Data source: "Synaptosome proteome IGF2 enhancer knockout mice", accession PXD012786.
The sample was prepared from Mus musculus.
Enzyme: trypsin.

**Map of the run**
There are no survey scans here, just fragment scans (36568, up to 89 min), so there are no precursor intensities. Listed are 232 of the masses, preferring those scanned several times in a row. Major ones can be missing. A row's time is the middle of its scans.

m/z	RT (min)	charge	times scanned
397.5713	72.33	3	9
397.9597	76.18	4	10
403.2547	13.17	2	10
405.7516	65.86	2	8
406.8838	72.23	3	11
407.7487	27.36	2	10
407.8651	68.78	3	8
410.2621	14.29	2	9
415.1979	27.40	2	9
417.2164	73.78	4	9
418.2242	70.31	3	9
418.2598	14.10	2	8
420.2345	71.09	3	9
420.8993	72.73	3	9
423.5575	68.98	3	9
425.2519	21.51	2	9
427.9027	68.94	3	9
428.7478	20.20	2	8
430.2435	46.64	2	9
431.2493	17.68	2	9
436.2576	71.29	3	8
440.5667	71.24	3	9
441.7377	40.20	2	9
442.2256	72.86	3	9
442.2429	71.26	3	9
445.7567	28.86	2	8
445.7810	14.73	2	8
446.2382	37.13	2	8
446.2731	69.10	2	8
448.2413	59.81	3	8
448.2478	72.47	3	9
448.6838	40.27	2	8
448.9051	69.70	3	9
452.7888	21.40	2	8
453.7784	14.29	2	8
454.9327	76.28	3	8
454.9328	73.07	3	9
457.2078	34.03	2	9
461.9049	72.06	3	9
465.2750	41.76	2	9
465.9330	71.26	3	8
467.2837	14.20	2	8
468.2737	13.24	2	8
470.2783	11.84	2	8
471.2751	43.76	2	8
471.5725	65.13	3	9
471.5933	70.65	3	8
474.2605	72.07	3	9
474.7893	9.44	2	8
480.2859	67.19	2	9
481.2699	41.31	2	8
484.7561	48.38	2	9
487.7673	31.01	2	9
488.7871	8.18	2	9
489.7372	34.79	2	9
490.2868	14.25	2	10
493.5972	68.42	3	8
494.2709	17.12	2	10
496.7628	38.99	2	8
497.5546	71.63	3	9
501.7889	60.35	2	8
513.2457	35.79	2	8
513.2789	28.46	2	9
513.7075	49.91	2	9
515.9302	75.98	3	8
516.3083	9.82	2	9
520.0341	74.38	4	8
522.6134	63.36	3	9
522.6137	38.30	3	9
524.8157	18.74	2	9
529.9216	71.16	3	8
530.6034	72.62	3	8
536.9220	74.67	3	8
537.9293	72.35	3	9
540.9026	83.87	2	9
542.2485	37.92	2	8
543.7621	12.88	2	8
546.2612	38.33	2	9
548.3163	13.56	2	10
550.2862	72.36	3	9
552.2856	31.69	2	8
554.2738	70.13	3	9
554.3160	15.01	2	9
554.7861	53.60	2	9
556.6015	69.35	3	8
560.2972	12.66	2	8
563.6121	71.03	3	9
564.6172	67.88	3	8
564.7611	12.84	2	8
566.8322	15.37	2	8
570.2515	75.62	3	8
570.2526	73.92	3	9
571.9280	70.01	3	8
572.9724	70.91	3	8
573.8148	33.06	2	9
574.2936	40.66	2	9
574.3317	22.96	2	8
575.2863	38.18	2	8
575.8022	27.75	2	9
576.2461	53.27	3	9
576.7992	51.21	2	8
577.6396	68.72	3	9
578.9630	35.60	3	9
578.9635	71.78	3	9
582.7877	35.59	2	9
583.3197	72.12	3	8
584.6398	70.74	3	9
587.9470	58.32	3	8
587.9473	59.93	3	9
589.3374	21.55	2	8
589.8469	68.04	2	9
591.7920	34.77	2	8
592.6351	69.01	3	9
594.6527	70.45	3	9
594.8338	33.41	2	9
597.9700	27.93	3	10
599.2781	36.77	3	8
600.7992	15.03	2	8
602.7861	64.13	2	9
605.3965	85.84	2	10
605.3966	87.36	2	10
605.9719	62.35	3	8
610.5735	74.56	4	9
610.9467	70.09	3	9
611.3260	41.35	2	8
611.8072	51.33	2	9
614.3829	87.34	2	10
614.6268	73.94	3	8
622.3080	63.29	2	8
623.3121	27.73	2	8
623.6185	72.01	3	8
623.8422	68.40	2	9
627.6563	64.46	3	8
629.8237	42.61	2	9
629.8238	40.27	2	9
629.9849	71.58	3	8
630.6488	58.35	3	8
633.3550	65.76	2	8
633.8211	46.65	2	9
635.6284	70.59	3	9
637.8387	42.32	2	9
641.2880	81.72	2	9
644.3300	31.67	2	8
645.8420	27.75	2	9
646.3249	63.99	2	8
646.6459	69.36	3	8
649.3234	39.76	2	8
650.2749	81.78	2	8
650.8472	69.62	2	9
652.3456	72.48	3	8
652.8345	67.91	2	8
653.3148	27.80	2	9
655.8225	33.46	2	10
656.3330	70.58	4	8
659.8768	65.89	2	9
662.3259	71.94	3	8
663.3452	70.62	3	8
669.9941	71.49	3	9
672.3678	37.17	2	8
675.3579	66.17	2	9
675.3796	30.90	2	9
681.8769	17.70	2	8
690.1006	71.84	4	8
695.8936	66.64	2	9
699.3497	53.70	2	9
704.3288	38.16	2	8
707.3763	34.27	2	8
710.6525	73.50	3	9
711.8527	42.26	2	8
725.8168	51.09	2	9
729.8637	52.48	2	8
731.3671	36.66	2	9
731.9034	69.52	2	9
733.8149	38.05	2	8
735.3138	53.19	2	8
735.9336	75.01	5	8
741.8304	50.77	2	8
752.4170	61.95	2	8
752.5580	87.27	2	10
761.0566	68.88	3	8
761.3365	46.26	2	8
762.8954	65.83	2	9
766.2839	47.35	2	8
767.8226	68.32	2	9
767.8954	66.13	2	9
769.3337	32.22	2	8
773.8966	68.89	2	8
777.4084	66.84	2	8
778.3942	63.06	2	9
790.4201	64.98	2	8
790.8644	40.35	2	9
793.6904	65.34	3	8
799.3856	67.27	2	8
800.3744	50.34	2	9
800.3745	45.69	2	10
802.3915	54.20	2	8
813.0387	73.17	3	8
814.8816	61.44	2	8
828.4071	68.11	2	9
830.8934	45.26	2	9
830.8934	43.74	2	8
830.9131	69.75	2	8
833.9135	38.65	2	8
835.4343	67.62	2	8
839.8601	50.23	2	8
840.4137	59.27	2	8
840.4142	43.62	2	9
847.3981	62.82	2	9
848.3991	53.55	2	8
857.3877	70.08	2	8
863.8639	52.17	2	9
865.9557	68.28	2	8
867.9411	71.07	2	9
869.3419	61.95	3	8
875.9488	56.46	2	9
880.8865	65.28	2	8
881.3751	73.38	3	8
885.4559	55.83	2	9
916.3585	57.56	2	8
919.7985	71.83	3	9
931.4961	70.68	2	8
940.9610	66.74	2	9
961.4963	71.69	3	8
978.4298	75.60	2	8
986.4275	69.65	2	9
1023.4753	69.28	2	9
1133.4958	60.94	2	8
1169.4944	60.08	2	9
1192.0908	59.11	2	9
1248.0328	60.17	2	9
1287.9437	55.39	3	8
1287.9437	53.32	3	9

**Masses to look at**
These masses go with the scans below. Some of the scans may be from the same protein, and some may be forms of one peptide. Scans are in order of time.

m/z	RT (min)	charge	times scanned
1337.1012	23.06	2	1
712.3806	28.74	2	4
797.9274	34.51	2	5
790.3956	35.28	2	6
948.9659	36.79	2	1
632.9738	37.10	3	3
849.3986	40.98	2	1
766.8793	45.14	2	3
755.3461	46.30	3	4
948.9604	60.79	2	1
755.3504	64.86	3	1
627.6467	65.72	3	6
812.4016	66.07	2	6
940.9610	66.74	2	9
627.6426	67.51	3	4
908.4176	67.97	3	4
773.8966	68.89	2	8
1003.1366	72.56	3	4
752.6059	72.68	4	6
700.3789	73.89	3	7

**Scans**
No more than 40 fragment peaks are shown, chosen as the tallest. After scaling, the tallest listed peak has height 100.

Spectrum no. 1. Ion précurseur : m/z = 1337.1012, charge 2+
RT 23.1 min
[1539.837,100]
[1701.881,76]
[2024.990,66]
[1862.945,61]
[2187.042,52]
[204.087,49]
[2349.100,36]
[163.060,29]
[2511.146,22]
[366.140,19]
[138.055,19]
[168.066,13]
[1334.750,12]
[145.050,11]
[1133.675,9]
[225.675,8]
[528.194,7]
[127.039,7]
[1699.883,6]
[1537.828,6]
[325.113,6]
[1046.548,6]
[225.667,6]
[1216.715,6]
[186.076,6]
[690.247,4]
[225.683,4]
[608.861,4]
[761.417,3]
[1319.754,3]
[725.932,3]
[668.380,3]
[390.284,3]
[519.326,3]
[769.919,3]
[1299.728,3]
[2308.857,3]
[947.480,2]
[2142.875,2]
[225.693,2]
Likeliest peptide: unknown

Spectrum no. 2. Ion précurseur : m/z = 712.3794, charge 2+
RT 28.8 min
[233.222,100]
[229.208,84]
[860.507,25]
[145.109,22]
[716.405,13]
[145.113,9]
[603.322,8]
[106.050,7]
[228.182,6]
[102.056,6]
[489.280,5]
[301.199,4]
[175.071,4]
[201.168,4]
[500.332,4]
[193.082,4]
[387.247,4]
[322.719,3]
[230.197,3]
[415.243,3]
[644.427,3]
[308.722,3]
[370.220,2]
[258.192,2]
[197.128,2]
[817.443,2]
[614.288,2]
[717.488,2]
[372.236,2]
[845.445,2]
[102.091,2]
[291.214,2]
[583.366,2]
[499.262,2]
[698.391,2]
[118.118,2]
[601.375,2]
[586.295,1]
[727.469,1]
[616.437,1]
Likeliest peptide: [+144.1021]-LNK[+144.1021]TDEEISS (highly likely)
Protein: Syntaxin-binding protein 1 (Stxbp1, O08599)
Ion assignments: 860.507 b5 | 145.109 cleaved tag | 106.050 y1 | 102.056 imm. E | 175.071 y2-H2O | 193.082 y2 | 230.197 a1 | 644.427 b3 | 258.192 b1 | 372.236 b2 | 727.469 b4-H2O | 616.437 a3

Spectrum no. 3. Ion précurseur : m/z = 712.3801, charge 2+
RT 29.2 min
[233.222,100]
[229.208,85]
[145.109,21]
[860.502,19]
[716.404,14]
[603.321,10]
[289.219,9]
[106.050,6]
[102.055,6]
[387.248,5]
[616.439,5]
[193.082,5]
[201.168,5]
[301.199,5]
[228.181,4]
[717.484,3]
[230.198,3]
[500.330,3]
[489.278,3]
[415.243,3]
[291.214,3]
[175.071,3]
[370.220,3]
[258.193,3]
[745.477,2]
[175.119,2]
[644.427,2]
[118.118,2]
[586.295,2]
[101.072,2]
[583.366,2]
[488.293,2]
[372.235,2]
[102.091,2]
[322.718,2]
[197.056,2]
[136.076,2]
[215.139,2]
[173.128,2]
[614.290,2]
The same precursor as scan 2 and at about the same time. Recurring here: scan 2's b1, b2, b3, b5, y1 and y2.
Likeliest peptide: [+144.1021]-LNK[+144.1021]TDEEISS (highly likely)
Protein: Syntaxin-binding protein 1 (Stxbp1, O08599)
Ion assignments: 145.109 cleaved tag | 860.502 b5 | 106.050 y1 | 102.055 imm. E | 616.439 a3 | 193.082 y2 | 717.484 a4 | 230.198 a1 | 175.071 y2-H2O | 258.193 b1 | 745.477 b4 | 644.427 b3 | 372.235 b2

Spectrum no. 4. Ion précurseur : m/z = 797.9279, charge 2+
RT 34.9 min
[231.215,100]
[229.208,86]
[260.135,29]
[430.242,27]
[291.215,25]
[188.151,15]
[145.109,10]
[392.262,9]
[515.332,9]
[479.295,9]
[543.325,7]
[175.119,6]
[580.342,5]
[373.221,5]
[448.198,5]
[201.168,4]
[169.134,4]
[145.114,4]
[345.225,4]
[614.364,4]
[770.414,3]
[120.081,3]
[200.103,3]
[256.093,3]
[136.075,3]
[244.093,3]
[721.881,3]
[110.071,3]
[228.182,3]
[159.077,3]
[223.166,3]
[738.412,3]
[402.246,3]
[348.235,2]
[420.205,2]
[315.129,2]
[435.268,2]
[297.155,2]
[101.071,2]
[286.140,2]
Likeliest peptide: [+144.1021]-DLGLAQDSATSTK[+144.1021] (almost certain)
Protein: 3-hydroxyisobutyrate dehydrogenase, mitochondrial (Hibadh, Q99L13)
Ion assignments: 260.135 b1 | 430.242 b3 | 291.215 y1 | 145.109 cleaved tag | 392.262 y2 | 515.332 a4 | 479.295 y3 | 543.325 b4 | 580.342 y4 | 373.221 b2 | 345.225 a2 | 614.364 b5 | 738.412 y6 | 402.246 a3 | 315.129 internal AQD | 101.071 imm. Q

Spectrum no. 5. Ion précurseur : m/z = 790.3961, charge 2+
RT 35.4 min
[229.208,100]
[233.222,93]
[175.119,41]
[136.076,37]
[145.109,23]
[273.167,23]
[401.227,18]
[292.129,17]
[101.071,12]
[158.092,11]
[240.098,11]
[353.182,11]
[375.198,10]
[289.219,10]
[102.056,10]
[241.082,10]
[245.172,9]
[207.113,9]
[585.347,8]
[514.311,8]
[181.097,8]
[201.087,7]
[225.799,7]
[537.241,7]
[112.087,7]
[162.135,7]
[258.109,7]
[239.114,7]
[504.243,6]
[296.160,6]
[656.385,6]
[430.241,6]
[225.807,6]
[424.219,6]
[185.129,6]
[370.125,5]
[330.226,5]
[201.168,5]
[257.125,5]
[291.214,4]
Likeliest peptide: [+144.1021]-QQLAAYQEEAER (almost certain)
Protein: Homer protein homolog 1 (Homer1, Q9Z2Y3)
Ion assignments: 175.119 y1 | 136.076 imm. Y | 145.109 cleaved tag | 273.167 b1 | 401.227 b2 | 101.071 imm. Q | 158.092 y1-NH3 | 375.198 y3 | 102.056 imm. E | 245.172 a1 | 585.347 b4 | 514.311 b3 | 112.087 imm. R-NH3 | 504.243 y4 | 656.385 b5

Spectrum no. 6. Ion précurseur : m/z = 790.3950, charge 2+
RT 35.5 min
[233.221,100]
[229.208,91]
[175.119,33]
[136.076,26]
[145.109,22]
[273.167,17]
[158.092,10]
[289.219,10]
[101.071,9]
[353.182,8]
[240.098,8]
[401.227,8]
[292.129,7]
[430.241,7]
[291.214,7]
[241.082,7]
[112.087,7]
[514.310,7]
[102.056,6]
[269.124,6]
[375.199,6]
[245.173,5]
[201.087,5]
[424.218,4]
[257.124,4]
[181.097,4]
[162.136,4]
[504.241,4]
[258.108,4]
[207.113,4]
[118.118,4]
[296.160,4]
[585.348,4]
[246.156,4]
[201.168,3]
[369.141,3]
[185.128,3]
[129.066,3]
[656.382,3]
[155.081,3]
The same precursor as scan 5 and at about the same time. Shared peaks include scan 5's b1, b2, b3, b4, b5, y1, y3 and y4.
Likeliest peptide: [+144.1021]-QQLAAYQEEAER (almost certain)
Protein: Homer protein homolog 1 (Homer1, Q9Z2Y3)
Ion assignments: 175.119 y1 | 136.076 imm. Y | 145.109 cleaved tag | 273.167 b1 | 158.092 y1-NH3 | 101.071 imm. Q | 401.227 b2 | 112.087 imm. R-NH3 | 514.310 b3 | 102.056 imm. E | 375.199 y3 | 245.173 a1 | 504.241 y4 | 585.348 b4 | 656.382 b5

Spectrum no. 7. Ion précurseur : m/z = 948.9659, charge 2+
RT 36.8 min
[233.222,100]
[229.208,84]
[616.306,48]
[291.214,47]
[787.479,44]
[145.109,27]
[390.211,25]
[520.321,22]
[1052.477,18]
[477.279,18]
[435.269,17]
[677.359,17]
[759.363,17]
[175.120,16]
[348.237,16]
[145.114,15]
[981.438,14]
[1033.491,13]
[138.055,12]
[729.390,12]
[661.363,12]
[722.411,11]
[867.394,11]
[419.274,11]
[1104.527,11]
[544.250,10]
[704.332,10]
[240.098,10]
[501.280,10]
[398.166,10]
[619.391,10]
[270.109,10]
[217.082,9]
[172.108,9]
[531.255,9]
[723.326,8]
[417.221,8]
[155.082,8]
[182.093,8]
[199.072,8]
Likeliest peptide: [+144.1021]-VEQDLAM[+15.9949]GTDAEGEK[+144.1021] (highly likely)
Protein: Syntaxin-binding protein 1 (Stxbp1, O08599)
Ion assignments: 616.306 b4 | 291.214 y1 | 145.109 cleaved tag | 477.279 y3 | 677.359 y5 | 1033.491 y9-CH4SO | 729.390 b5 | 1104.527 y10-CH4SO | 501.280 b3
Probable co-eluting peptide: [+144.1021]-M[+15.9949]SESLDTADPAVTGAK[+144.1021] (2+, m/z 948.98): 419.274 y3 | 520.321 y4 | 619.391 y5 | 787.479 y7

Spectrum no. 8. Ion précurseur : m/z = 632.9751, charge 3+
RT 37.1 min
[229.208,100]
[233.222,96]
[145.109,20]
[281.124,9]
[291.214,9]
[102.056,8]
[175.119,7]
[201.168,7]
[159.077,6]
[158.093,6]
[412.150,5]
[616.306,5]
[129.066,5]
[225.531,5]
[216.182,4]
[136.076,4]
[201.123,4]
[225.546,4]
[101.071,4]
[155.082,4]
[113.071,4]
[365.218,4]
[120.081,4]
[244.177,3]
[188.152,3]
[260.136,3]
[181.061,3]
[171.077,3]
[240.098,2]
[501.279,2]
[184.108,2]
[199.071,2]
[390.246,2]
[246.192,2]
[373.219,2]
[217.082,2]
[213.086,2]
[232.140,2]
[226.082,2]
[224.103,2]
Same neutral mass as scan 7, in a different charge state and at about the same time. The peaks in common include scan 7's b3, b4 and y1.
Likeliest peptide: [+144.1021]-VEQDLAM[+15.9949]GTDAEGEK[+144.1021] (highly likely)
Protein: Syntaxin-binding protein 1 (Stxbp1, O08599)
Ion assignments: 145.109 cleaved tag | 291.214 y1 | 102.056 imm. E | 616.306 b4 | 216.182 a1 | 101.071 imm. Q | 244.177 b1 | 501.279 b3 | 373.219 b2

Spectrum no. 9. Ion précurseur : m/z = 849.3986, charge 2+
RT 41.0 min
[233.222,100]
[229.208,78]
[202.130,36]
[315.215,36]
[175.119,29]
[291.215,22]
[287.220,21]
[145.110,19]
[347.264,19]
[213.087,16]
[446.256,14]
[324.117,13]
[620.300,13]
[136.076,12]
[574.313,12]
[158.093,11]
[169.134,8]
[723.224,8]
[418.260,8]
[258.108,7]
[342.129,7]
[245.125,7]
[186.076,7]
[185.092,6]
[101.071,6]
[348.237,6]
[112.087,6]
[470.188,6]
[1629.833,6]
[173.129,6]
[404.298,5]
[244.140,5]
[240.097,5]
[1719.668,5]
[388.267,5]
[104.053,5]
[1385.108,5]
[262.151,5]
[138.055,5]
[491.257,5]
Likeliest peptide: [+144.1021]-GLMQEYPDEQTSR (almost certain)
Protein: Ras/Rap GTPase-activating protein SynGAP (Syngap1, F6SEU4)
Ion assignments: 202.130 b1 | 315.215 b2 | 175.119 y1 | 287.220 a2 | 145.110 cleaved tag | 446.256 b3 | 324.117 internal PDE-H2O | 620.300 y5 | 136.076 imm. Y | 574.313 b4 | 158.093 y1-NH3 | 418.260 a3 | 342.129 internal PDE | 245.125 y2-NH3 | 101.071 imm. Q | 112.087 imm. R-NH3 | 470.188 internal PDEQ | 244.140 y2-H2O | 104.053 imm. M | 262.151 y2 | 491.257 y4

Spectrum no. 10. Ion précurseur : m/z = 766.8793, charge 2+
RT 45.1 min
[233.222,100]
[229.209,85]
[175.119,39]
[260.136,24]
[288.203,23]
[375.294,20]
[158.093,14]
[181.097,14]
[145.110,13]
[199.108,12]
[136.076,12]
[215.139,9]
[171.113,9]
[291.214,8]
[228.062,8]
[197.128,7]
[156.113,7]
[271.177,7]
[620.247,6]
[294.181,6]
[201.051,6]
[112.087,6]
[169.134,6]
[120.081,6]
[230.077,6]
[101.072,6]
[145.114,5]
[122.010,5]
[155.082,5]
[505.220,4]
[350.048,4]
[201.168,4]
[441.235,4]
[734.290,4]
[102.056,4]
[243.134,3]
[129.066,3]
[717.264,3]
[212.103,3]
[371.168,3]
Likeliest peptide: [+144.1021]-DMNDNAPTIEIR (almost certain)
Protein: Protocadherin 1 (Pcdh1, F7BJK1)
Ion assignments: 175.119 y1 | 260.136 b1 | 288.203 y2 | 158.093 y1-NH3 | 145.110 cleaved tag | 271.177 y2-NH3 | 620.247 b4 | 112.087 imm. R-NH3 | 505.220 b3 | 441.235 internal PTIE | 734.290 b5 | 102.056 imm. E | 717.264 b5-NH3

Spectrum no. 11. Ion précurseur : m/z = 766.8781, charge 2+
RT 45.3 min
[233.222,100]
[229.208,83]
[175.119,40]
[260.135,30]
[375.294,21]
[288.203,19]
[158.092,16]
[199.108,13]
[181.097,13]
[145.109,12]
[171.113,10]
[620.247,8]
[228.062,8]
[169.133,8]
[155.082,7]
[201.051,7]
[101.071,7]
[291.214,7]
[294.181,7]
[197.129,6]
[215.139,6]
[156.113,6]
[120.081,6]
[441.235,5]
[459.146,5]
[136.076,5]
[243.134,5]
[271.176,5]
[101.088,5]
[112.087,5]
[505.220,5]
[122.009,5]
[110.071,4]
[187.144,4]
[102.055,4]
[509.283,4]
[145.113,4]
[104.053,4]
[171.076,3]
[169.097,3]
Same precursor as scan 10 and at about the same time. Recurring here: that scan's b1, b3, b4, y1 and y2.
Likeliest peptide: [+144.1021]-DMNDNAPTIEIR (highly likely)
Protein: Protocadherin 1 (Pcdh1, F7BJK1)
Ion assignments: 175.119 y1 | 260.135 b1 | 288.203 y2 | 158.092 y1-NH3 | 145.109 cleaved tag | 620.247 b4 | 441.235 internal PTIE | 271.176 y2-NH3 | 112.087 imm. R-NH3 | 505.220 b3 | 102.055 imm. E | 104.053 imm. M

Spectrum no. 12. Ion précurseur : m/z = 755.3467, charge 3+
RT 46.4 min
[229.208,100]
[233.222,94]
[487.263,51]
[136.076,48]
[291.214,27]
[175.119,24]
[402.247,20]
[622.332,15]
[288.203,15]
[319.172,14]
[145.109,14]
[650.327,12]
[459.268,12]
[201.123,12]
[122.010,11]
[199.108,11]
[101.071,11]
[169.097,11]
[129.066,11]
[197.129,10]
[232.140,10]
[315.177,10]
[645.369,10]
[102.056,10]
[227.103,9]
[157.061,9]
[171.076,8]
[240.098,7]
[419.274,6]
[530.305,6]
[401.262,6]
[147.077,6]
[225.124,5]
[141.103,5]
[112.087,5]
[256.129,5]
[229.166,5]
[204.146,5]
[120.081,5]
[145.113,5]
Likeliest peptide: [+144.1021]-SSPAYC[+45.9877]TSSSDITEPEQK[+144.1021] (highly likely)
Protein: Ras/Rap GTPase-activating protein SynGAP (Syngap1, F6SEU4)
Ion assignments: 487.263 b4 | 136.076 imm. Y | 291.214 y1 | 402.247 y2-NH3 | 622.332 a5 | 319.172 b2 | 145.109 cleaved tag | 650.327 b5 | 459.268 a4 | 101.071 imm. Q | 232.140 b1 | 645.369 y4 | 102.056 imm. E | 419.274 y2 | 530.305 y3-H2O | 401.262 y2-H2O | 256.129 internal SPA | 204.146 a1

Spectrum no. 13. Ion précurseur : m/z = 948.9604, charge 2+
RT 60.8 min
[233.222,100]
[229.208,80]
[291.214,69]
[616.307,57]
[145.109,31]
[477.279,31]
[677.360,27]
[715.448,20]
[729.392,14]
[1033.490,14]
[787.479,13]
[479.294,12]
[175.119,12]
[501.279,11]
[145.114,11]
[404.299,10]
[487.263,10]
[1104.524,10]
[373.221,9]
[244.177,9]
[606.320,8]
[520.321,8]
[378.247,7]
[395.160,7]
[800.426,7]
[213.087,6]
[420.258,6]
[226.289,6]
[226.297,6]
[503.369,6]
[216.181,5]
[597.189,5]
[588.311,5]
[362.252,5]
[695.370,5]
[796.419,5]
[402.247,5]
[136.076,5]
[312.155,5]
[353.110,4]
Same neutral mass as scan 8, in a different charge state, but 24 min later. Recurring here: scan 8's b1, b2, b3, b4 and y1.
Likeliest peptide: [+144.1021]-VEQDLAM[+15.9949]GTDAEGEK[+144.1021] (almost certain)
Protein: Syntaxin-binding protein 1 (Stxbp1, O08599)
Ion assignments: 291.214 y1 | 616.307 b4 | 145.109 cleaved tag | 477.279 y3 | 677.360 y5 | 729.392 b5 | 1033.490 y9-CH4SO | 501.279 b3 | 1104.524 y10-CH4SO | 373.221 b2 | 244.177 b1 | 606.320 y4 | 800.426 b6 | 420.258 y2 | 216.181 a1 | 588.311 y4-H2O | 402.247 y2-H2O

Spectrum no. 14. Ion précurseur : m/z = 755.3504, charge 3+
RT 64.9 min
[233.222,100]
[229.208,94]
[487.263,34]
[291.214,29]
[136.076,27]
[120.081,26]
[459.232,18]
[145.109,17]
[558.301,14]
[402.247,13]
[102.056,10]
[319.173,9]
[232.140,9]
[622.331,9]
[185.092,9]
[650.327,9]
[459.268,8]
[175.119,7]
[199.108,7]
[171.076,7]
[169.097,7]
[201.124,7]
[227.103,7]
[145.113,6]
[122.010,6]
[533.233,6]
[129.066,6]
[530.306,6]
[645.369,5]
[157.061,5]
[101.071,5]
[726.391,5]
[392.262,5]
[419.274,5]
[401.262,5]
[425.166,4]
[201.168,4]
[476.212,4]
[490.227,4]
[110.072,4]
The same precursor as scan 12, but 18 min later. Shared peaks include that scan's b1, b2, b4, b5, y1, y2 and y4.
Likeliest peptide: [+144.1021]-SSPAYC[+45.9877]TSSSDITEPEQK[+144.1021] (highly likely)
Protein: Ras/Rap GTPase-activating protein SynGAP (Syngap1, F6SEU4)
Ion assignments: 487.263 b4 | 291.214 y1 | 136.076 imm. Y | 145.109 cleaved tag | 402.247 y2-NH3 | 102.056 imm. E | 319.173 b2 | 232.140 b1 | 622.331 a5 | 650.327 b5 | 459.268 a4 | 530.306 y3-H2O | 645.369 y4 | 101.071 imm. Q | 419.274 y2 | 401.262 y2-H2O

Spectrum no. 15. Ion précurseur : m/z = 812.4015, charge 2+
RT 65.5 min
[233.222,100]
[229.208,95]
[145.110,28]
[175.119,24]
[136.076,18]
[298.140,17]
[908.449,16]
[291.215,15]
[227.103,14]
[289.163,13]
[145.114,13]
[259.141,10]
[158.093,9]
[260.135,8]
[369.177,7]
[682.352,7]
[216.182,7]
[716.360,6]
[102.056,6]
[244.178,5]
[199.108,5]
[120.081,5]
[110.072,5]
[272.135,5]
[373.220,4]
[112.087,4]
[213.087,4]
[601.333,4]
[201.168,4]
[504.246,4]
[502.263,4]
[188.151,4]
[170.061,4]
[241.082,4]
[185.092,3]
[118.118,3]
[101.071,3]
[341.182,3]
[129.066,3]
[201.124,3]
Likeliest peptide: [+144.1021]-VLEDDPEAAYTTR (highly likely)
Protein: Ephrin type-A receptor 3 (Epha3, P29319) (or a close relative)
Ion assignments: 145.110 cleaved tag | 175.119 y1 | 136.076 imm. Y | 298.140 internal PEA | 908.449 y8 | 259.141 y2-NH3 | 158.093 y1-NH3 | 369.177 internal PEAA | 682.352 y6 | 216.182 a1 | 716.360 b5 | 102.056 imm. E | 244.178 b1 | 112.087 imm. R-NH3 | 601.333 b4

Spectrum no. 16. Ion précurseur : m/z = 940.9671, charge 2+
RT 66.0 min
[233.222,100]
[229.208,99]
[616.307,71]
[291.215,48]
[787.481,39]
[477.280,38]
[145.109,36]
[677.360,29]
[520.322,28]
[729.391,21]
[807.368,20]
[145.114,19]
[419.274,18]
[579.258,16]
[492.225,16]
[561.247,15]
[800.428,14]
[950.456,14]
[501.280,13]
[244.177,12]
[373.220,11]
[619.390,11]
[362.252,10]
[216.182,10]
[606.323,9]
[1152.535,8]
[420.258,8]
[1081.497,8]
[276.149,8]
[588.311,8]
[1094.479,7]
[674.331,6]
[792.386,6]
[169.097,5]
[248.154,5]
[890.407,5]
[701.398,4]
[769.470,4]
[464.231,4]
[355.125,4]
Against scan 8, this peptide measures about 15.98 Da lighter. The peaks in common include scan 8's b1, b2, b3, b4 and y1.
Likeliest peptide: [+144.1021]-VEQDLAMGTDAEGEK[+144.1021] (highly likely)
Protein: Syntaxin-binding protein 1 (Stxbp1, O08599)
Ion assignments: 616.307 b4 | 291.215 y1 | 477.280 y3 | 145.109 cleaved tag | 677.360 y5 | 729.391 b5 | 800.428 b6 | 950.456 y8 | 501.280 b3 | 244.177 b1 | 373.220 b2 | 216.182 a1 | 606.323 y4 | 1152.535 y10 | 420.258 y2 | 1081.497 y9 | 588.311 y4-H2O | 792.386 y6 | 701.398 a5
Probable co-eluting peptide: [+144.1021]-MSESLDTADPAVTGAK[+144.1021] (2+, m/z 940.97): 362.252 y2 | 419.274 y3 | 492.225 b3 | 520.322 y4 | 579.258 b4 | 619.390 y5 | 787.481 y7 | 807.368 b6 | 1094.479 b9

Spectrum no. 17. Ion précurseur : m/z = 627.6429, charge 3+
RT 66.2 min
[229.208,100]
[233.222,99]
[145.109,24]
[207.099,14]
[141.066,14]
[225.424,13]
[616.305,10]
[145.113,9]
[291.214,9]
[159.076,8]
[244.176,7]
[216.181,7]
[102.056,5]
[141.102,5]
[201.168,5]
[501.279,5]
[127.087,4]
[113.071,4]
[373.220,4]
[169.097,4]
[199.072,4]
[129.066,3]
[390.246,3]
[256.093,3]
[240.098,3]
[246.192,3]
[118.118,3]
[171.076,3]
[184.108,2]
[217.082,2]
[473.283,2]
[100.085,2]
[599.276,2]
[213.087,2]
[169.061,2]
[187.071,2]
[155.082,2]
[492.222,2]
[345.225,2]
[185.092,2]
Same neutral mass as scan 16, in a different charge state and at about the same time. The peaks in common include that scan's b1, b2, b3, b4 and y1.
Likeliest peptide: [+144.1021]-VEQDLAMGTDAEGEK[+144.1021] (highly likely)
Protein: Syntaxin-binding protein 1 (Stxbp1, O08599)
Ion assignments: 145.109 cleaved tag | 616.305 b4 | 291.214 y1 | 244.176 b1 | 216.181 a1 | 102.056 imm. E | 501.279 b3 | 373.220 b2 | 473.283 a3 | 599.276 b4-NH3 | 345.225 a2

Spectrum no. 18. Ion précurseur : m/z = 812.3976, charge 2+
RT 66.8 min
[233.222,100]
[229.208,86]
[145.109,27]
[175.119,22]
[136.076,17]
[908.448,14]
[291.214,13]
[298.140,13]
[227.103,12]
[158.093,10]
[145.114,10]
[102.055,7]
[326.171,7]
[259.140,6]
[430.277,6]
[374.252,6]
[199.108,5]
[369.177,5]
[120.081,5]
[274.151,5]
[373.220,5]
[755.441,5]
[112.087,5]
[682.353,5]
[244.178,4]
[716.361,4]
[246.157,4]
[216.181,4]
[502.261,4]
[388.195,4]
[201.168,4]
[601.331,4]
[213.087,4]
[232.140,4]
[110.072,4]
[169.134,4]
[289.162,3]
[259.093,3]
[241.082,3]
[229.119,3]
The same precursor as scan 15. Recurring here: that scan's b1, b4, b5, y1, y6 and y8.
Likeliest peptide: [+144.1021]-VLEDDPEAAYTTR (highly likely)
Protein: Ephrin type-A receptor 3 (Epha3, P29319) (or a close relative)
Ion assignments: 145.109 cleaved tag | 175.119 y1 | 136.076 imm. Y | 908.448 y8 | 158.093 y1-NH3 | 102.055 imm. E | 259.140 y2-NH3 | 112.087 imm. R-NH3 | 682.353 y6 | 244.178 b1 | 716.361 b5 | 216.181 a1 | 601.331 b4

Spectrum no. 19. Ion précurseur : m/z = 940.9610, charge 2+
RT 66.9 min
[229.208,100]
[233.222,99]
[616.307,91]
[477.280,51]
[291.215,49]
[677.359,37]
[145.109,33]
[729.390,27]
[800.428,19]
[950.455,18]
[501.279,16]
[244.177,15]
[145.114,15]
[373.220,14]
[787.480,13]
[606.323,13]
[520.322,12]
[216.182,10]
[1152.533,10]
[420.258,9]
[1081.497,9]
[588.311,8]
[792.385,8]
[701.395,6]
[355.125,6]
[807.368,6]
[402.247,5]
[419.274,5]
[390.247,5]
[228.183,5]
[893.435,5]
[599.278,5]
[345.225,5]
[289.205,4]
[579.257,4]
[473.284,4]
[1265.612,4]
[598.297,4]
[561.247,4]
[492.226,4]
Same neutral mass as scan 17, at another charge. Shared peaks include scan 17's b1, b2, b3, b4 and y1.
Likeliest peptide: [+144.1021]-VEQDLAMGTDAEGEK[+144.1021] (almost certain)
Protein: Syntaxin-binding protein 1 (Stxbp1, O08599)
Ion assignments: 616.307 b4 | 477.280 y3 | 291.215 y1 | 677.359 y5 | 145.109 cleaved tag | 729.390 b5 | 800.428 b6 | 950.455 y8 | 501.279 b3 | 244.177 b1 | 373.220 b2 | 606.323 y4 | 216.182 a1 | 1152.533 y10 | 420.258 y2 | 1081.497 y9 | 588.311 y4-H2O | 792.385 y6 | 701.395 a5 | 402.247 y2-H2O | 893.435 y7 | 599.278 b4-NH3 | 345.225 a2 | 473.284 a3 | 1265.612 y11 | 598.297 b4-H2O

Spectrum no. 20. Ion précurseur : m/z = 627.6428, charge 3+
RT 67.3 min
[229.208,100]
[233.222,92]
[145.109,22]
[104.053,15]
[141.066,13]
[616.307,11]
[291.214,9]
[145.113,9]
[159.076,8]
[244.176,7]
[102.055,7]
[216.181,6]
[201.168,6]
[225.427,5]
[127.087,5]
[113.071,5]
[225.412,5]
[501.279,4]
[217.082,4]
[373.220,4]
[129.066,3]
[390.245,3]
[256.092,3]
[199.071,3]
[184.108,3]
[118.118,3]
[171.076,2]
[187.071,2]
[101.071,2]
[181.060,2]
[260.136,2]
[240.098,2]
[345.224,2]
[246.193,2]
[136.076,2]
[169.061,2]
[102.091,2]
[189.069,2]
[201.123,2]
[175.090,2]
Same precursor as scan 17. The peaks in common include that scan's b1, b2, b3, b4 and y1.
Likeliest peptide: [+144.1021]-VEQDLAMGTDAEGEK[+144.1021] (highly likely)
Protein: Syntaxin-binding protein 1 (Stxbp1, O08599)
Ion assignments: 145.109 cleaved tag | 104.053 imm. M | 616.307 b4 | 291.214 y1 | 244.176 b1 | 102.055 imm. E | 216.181 a1 | 501.279 b3 | 373.220 b2 | 101.071 imm. Q | 345.224 a2

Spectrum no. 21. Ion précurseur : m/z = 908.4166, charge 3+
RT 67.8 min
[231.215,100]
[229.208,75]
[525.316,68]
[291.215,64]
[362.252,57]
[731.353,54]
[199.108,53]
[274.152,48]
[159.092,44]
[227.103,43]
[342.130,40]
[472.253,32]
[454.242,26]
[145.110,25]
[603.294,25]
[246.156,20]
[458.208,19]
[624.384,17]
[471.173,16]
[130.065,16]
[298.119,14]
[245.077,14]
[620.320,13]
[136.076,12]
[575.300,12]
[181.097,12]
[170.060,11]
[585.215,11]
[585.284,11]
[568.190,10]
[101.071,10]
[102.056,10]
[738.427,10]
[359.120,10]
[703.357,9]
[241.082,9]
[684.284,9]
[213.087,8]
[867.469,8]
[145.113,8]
Likeliest peptide: [+144.1021]-EPTMQWQEDPEPEDENVYAK[+144.1021] (almost certain)
Protein: NADH dehydrogenase [ubiquinone] 1 beta subcomplex subunit 11, mitochondrial (Ndufb11, O09111)
Ion assignments: 525.316 y3 | 291.215 y1 | 362.252 y2 | 731.353 b5 | 199.108 internal PT | 274.152 b1 | 159.092 imm. W | 227.103 internal PE | 342.130 internal EDP | 472.253 b3 | 454.242 b3-H2O | 145.110 cleaved tag | 603.294 b4 | 246.156 a1 | 458.208 internal PTMQ | 624.384 y4 | 471.173 internal EDPE | 245.077 internal ED | 136.076 imm. Y | 575.300 a4 | 181.097 internal PT-H2O | 585.215 internal PEDEN | 585.284 b4-H2O | 101.071 imm. Q | 102.056 imm. E | 738.427 y5 | 359.120 internal DEN | 703.357 a5 | 684.284 internal PEDENV | 213.087 internal DP | 867.469 y6

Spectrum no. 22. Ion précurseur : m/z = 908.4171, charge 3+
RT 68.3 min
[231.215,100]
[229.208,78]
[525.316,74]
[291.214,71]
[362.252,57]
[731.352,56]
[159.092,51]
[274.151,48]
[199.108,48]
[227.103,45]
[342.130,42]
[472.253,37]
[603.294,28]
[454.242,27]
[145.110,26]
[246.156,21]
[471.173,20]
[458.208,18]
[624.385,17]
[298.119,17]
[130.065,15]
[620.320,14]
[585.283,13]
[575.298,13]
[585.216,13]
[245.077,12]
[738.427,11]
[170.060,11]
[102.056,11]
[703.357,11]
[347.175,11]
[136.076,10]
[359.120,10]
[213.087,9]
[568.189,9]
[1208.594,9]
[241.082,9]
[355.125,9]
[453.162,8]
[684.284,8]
The same precursor as scan 21 and at about the same time. The peaks in common include scan 21's b3, b4, b5, y1, y2, y3, y4 and y5.
Likeliest peptide: [+144.1021]-EPTMQWQEDPEPEDENVYAK[+144.1021] (almost certain)
Protein: NADH dehydrogenase [ubiquinone] 1 beta subcomplex subunit 11, mitochondrial (Ndufb11, O09111)
Ion assignments: 525.316 y3 | 291.214 y1 | 362.252 y2 | 731.352 b5 | 159.092 imm. W | 274.151 b1 | 199.108 internal PT | 227.103 internal PE | 342.130 internal EDP | 472.253 b3 | 603.294 b4 | 454.242 b3-H2O | 145.110 cleaved tag | 246.156 a1 | 471.173 internal EDPE | 458.208 internal PTMQ | 624.385 y4 | 585.283 b4-H2O | 575.298 a4 | 585.216 internal PEDEN | 245.077 internal ED | 738.427 y5 | 102.056 imm. E | 703.357 a5 | 136.076 imm. Y | 359.120 internal DEN | 213.087 internal DP | 1208.594 y9 | 684.284 internal PEDENV

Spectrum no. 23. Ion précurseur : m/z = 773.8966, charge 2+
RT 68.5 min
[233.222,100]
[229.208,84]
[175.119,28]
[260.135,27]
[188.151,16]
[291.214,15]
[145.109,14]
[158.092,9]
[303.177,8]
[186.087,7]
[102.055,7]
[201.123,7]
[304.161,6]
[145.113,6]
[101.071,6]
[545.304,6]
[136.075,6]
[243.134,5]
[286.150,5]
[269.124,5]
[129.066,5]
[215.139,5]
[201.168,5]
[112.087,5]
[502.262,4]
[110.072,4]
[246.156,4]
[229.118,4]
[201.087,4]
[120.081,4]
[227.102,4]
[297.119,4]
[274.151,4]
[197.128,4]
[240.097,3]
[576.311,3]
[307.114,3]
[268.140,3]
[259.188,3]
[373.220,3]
Likeliest peptide: [+144.1021]-DLEGQLSDLEQR (almost certain)
Protein: Homer protein homolog 1 (Homer1, Q9Z2Y3)
Ion assignments: 175.119 y1 | 260.135 b1 | 145.109 cleaved tag | 158.092 y1-NH3 | 303.177 y2 | 102.055 imm. E | 101.071 imm. Q | 545.304 y4 | 286.150 y2-NH3 | 112.087 imm. R-NH3 | 502.262 b3 | 373.220 b2

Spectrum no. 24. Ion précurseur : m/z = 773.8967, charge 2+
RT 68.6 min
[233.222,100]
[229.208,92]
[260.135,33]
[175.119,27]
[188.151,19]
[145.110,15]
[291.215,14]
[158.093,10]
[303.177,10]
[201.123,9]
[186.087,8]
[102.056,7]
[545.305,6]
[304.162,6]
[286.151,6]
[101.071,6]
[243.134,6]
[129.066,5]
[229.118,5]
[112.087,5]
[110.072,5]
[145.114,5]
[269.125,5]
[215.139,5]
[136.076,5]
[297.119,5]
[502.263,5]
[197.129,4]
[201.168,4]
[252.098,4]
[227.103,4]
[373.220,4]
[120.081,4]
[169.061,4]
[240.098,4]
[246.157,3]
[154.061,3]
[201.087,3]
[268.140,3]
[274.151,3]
Same precursor as scan 23 and at about the same time. Shared peaks include that scan's b1, b2, b3, y1, y2 and y4.
Likeliest peptide: [+144.1021]-DLEGQLSDLEQR (almost certain)
Protein: Homer protein homolog 1 (Homer1, Q9Z2Y3)
Ion assignments: 260.135 b1 | 175.119 y1 | 145.110 cleaved tag | 158.093 y1-NH3 | 303.177 y2 | 102.056 imm. E | 545.305 y4 | 286.151 y2-NH3 | 101.071 imm. Q | 112.087 imm. R-NH3 | 502.263 b3 | 373.220 b2

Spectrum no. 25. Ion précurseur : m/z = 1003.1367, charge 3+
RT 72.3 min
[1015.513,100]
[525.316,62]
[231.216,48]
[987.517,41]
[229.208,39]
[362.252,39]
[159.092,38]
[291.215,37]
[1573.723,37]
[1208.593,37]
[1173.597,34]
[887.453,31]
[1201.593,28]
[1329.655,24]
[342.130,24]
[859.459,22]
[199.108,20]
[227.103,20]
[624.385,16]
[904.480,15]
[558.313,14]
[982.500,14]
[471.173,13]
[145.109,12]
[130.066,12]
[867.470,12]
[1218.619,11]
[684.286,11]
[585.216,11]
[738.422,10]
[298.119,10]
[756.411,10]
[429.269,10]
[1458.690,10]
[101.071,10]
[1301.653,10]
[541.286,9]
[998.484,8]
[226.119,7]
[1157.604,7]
Against scan 22, this peptide measures about 284.16 Da heavier. Shared peaks include that scan's y1, y2, y3, y4, y5 and y9. Moved by the same mass: scan 22's b1 to 558.313 (b3 here), b3 to 756.411 (b5 here), b4 to 887.453 (b6 here), b5 to 1015.513 (b7 here).
Likeliest peptide: [+144.1021]-QREPTMQWQEDPEPEDENVYAK[+144.1021] (almost certain)
Protein: NADH dehydrogenase [ubiquinone] 1 beta subcomplex subunit 11, mitochondrial (Ndufb11, O09111)
Ion assignments: 1015.513 b7 | 525.316 y3 | 987.517 a7 | 362.252 y2 | 159.092 imm. W | 291.215 y1 | 1573.723 b11 | 1208.593 y9 | 1173.597 a8 | 887.453 b6 | 1201.593 b8 | 1329.655 b9 | 342.130 internal EDP | 859.459 a6 | 199.108 internal PT | 227.103 internal EP | 624.385 y4 | 558.313 b3 | 982.500 y7 | 471.173 internal EDPE | 145.109 cleaved tag | 867.470 y6 | 684.286 internal PEDENV | 585.216 internal PEDEN | 738.422 y5 | 756.411 b5 | 429.269 b2 | 1458.690 b10 | 101.071 imm. Q | 1301.653 a9 | 541.286 b3-NH3 | 998.484 b7-NH3

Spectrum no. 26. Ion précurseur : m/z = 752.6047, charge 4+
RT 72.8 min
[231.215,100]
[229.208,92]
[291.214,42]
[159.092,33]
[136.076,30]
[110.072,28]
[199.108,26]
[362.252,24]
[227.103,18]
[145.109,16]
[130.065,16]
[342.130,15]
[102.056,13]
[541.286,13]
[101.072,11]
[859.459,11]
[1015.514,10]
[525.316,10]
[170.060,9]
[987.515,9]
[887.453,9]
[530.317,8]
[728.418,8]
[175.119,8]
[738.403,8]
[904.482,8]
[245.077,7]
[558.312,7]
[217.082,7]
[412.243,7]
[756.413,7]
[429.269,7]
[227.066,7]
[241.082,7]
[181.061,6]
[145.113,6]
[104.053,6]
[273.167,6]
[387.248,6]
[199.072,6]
Same neutral mass as scan 25, at another charge and at about the same time. Recurring here: that scan's b2, b3, b5, b6, b7, y1, y2 and y3.
Likeliest peptide: [+144.1021]-QREPTMQWQEDPEPEDENVYAK[+144.1021] (highly likely)
Protein: NADH dehydrogenase [ubiquinone] 1 beta subcomplex subunit 11, mitochondrial (Ndufb11, O09111)
Ion assignments: 291.214 y1 | 159.092 imm. W | 136.076 imm. Y | 362.252 y2 | 145.109 cleaved tag | 342.130 internal EDP | 102.056 imm. E | 541.286 b3-NH3 | 101.072 imm. Q | 859.459 a6 | 1015.514 b7 | 525.316 y3 | 987.515 a7 | 887.453 b6 | 530.317 a3 | 728.418 a5 | 738.403 b5-H2O | 558.312 b3 | 412.243 b2-NH3 | 756.413 b5 | 429.269 b2 | 104.053 imm. M | 273.167 b1

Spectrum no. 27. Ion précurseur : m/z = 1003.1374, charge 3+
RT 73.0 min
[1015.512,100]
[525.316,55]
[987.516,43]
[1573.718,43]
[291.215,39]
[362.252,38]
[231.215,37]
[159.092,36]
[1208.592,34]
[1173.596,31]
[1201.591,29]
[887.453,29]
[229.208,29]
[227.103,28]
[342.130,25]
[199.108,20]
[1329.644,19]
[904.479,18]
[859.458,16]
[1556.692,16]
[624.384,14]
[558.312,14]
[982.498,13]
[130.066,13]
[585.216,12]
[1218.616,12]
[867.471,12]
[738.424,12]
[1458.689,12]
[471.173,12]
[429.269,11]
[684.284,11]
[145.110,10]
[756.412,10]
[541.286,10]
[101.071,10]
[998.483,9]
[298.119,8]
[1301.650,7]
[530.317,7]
The same neutral mass as scan 26, in a different charge state and at about the same time. Recurring here: that scan's b2, b3, b5, b6, b7, y1, y2 and y3.
Likeliest peptide: [+144.1021]-QREPTMQWQEDPEPEDENVYAK[+144.1021] (almost certain)
Protein: NADH dehydrogenase [ubiquinone] 1 beta subcomplex subunit 11, mitochondrial (Ndufb11, O09111)
Ion assignments: 1015.512 b7 | 525.316 y3 | 987.516 a7 | 1573.718 b11 | 291.215 y1 | 362.252 y2 | 159.092 imm. W | 1208.592 y9 | 1173.596 a8 | 1201.591 b8 | 887.453 b6 | 227.103 internal EP | 342.130 internal EDP | 199.108 internal PT | 1329.644 b9 | 859.458 a6 | 1556.692 b11-NH3 | 624.384 y4 | 558.312 b3 | 982.498 y7 | 585.216 internal PEDEN | 867.471 y6 | 738.424 y5 | 1458.689 b10 | 471.173 internal EDPE | 429.269 b2 | 684.284 internal PEDENV | 145.110 cleaved tag | 756.412 b5 | 541.286 b3-NH3 | 101.071 imm. Q | 998.483 b7-NH3 | 1301.650 a9 | 530.317 a3

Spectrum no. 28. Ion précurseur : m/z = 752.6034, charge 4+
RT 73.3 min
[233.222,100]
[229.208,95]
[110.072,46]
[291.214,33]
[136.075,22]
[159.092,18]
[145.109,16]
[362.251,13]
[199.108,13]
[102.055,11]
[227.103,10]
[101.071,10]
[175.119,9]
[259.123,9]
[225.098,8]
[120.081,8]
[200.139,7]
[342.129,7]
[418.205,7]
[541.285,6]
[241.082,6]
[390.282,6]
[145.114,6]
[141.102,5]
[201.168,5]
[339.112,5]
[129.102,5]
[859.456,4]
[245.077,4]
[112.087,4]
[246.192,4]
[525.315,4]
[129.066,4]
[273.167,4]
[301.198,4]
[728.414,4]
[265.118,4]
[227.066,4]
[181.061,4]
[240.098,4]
Same neutral mass as scan 25, at another charge. The peaks in common include that scan's y1, y2 and y3.
Likeliest peptide: [+144.1021]-QREPTMQWQEDPEPEDENVYAK[+144.1021] (about even)
Protein: NADH dehydrogenase [ubiquinone] 1 beta subcomplex subunit 11, mitochondrial (Ndufb11, O09111), if the peptide is right
Ion assignments: 291.214 y1 | 136.075 imm. Y | 159.092 imm. W | 145.109 cleaved tag | 362.251 y2 | 102.055 imm. E | 101.071 imm. Q | 541.285 b3-NH3 | 112.087 imm. R-NH3 | 525.315 y3 | 273.167 b1

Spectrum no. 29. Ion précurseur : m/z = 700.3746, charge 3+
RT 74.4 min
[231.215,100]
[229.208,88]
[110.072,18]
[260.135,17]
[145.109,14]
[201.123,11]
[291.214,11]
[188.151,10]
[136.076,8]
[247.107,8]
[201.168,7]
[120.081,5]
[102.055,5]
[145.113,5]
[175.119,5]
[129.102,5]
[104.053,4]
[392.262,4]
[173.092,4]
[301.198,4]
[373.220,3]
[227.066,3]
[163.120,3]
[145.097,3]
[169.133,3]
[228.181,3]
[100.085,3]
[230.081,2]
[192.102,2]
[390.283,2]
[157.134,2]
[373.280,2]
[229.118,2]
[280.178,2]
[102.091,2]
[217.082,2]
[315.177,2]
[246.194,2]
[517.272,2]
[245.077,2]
Likeliest peptide: [+144.1021]-DIMEDTIEDK[+144.1021]LDTK[+144.1021] as its M+1 isotope (less likely)
Protein: Syntaxin-binding protein 1 (Stxbp1, O08599), if the peptide is right
Ion assignments: 260.135 b1 | 145.109 cleaved tag | 291.214 y1 | 102.055 imm. E | 104.053 imm. M | 392.262 y2 | 373.220 b2

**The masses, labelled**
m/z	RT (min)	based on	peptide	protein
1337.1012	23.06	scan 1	unknown	-
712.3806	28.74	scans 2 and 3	[+144.1021]-LNK[+144.1021]TDEEISS	Stxbp1
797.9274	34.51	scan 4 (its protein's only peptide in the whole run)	[+144.1021]-DLGLAQDSATSTK[+144.1021]	Hibadh (rests on one peptide)
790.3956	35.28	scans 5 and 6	[+144.1021]-QQLAAYQEEAER	Homer1
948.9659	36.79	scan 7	[+144.1021]-VEQDLAM[+15.9949]GTDAEGEK[+144.1021]	Stxbp1
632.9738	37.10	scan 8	[+144.1021]-VEQDLAM[+15.9949]GTDAEGEK[+144.1021]	Stxbp1
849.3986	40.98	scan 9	[+144.1021]-GLMQEYPDEQTSR	Syngap1
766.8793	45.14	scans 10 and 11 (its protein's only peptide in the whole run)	[+144.1021]-DMNDNAPTIEIR	Pcdh1 (rests on one peptide)
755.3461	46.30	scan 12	[+144.1021]-SSPAYC[+45.9877]TSSSDITEPEQK[+144.1021]	Syngap1
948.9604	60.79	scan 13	[+144.1021]-VEQDLAM[+15.9949]GTDAEGEK[+144.1021]	Stxbp1
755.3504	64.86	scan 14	[+144.1021]-SSPAYC[+45.9877]TSSSDITEPEQK[+144.1021]	Syngap1
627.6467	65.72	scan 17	[+144.1021]-VEQDLAMGTDAEGEK[+144.1021]	Stxbp1
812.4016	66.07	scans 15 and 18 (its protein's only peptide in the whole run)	[+144.1021]-VLEDDPEAAYTTR	Epha3 (or a close relative) (rests on one peptide)
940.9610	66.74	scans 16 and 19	[+144.1021]-VEQDLAMGTDAEGEK[+144.1021]	Stxbp1
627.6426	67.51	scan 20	[+144.1021]-VEQDLAMGTDAEGEK[+144.1021]	Stxbp1
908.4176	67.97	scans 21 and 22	[+144.1021]-EPTMQWQEDPEPEDENVYAK[+144.1021]	Ndufb11
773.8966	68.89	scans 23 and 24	[+144.1021]-DLEGQLSDLEQR	Homer1
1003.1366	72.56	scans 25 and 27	[+144.1021]-QREPTMQWQEDPEPEDENVYAK[+144.1021]	Ndufb11
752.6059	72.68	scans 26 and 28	[+144.1021]-QREPTMQWQEDPEPEDENVYAK[+144.1021]	Ndufb11
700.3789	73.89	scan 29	[+144.1021]-DIMEDTIEDK[+144.1021]LDTK[+144.1021] as its M+1 isotope (only a guess)	Stxbp1, if the peptide is right

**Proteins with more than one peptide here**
- Scans 2, 3, 7, 8, 13, 16, 17, 19 and 20: 2 peptides of Syntaxin-binding protein 1 (Stxbp1, O08599). These scans cover residues 368-382 and 585-594 of its 594 residues. Scan 29 may belong here too.
- Scans 5, 6, 23 and 24: 2 peptides of Homer protein homolog 1 (Homer1, Q9Z2Y3). These scans cover residues 225-236 and 312-323 of its 366 residues.
- Scans 9, 12 and 14: 2 peptides of Ras/Rap GTPase-activating protein SynGAP (Syngap1, F6SEU4). These scans cover residues 609-621 and 816-833 of its 1340 residues.
- Scans 21, 22, 25, 26 and 27: 2 peptides of NADH dehydrogenase [ubiquinone] 1 beta subcomplex subunit 11, mitochondrial (Ndufb11, O09111). These scans cover residues 46-67 of its 151 residues. Scan 28 may belong here too.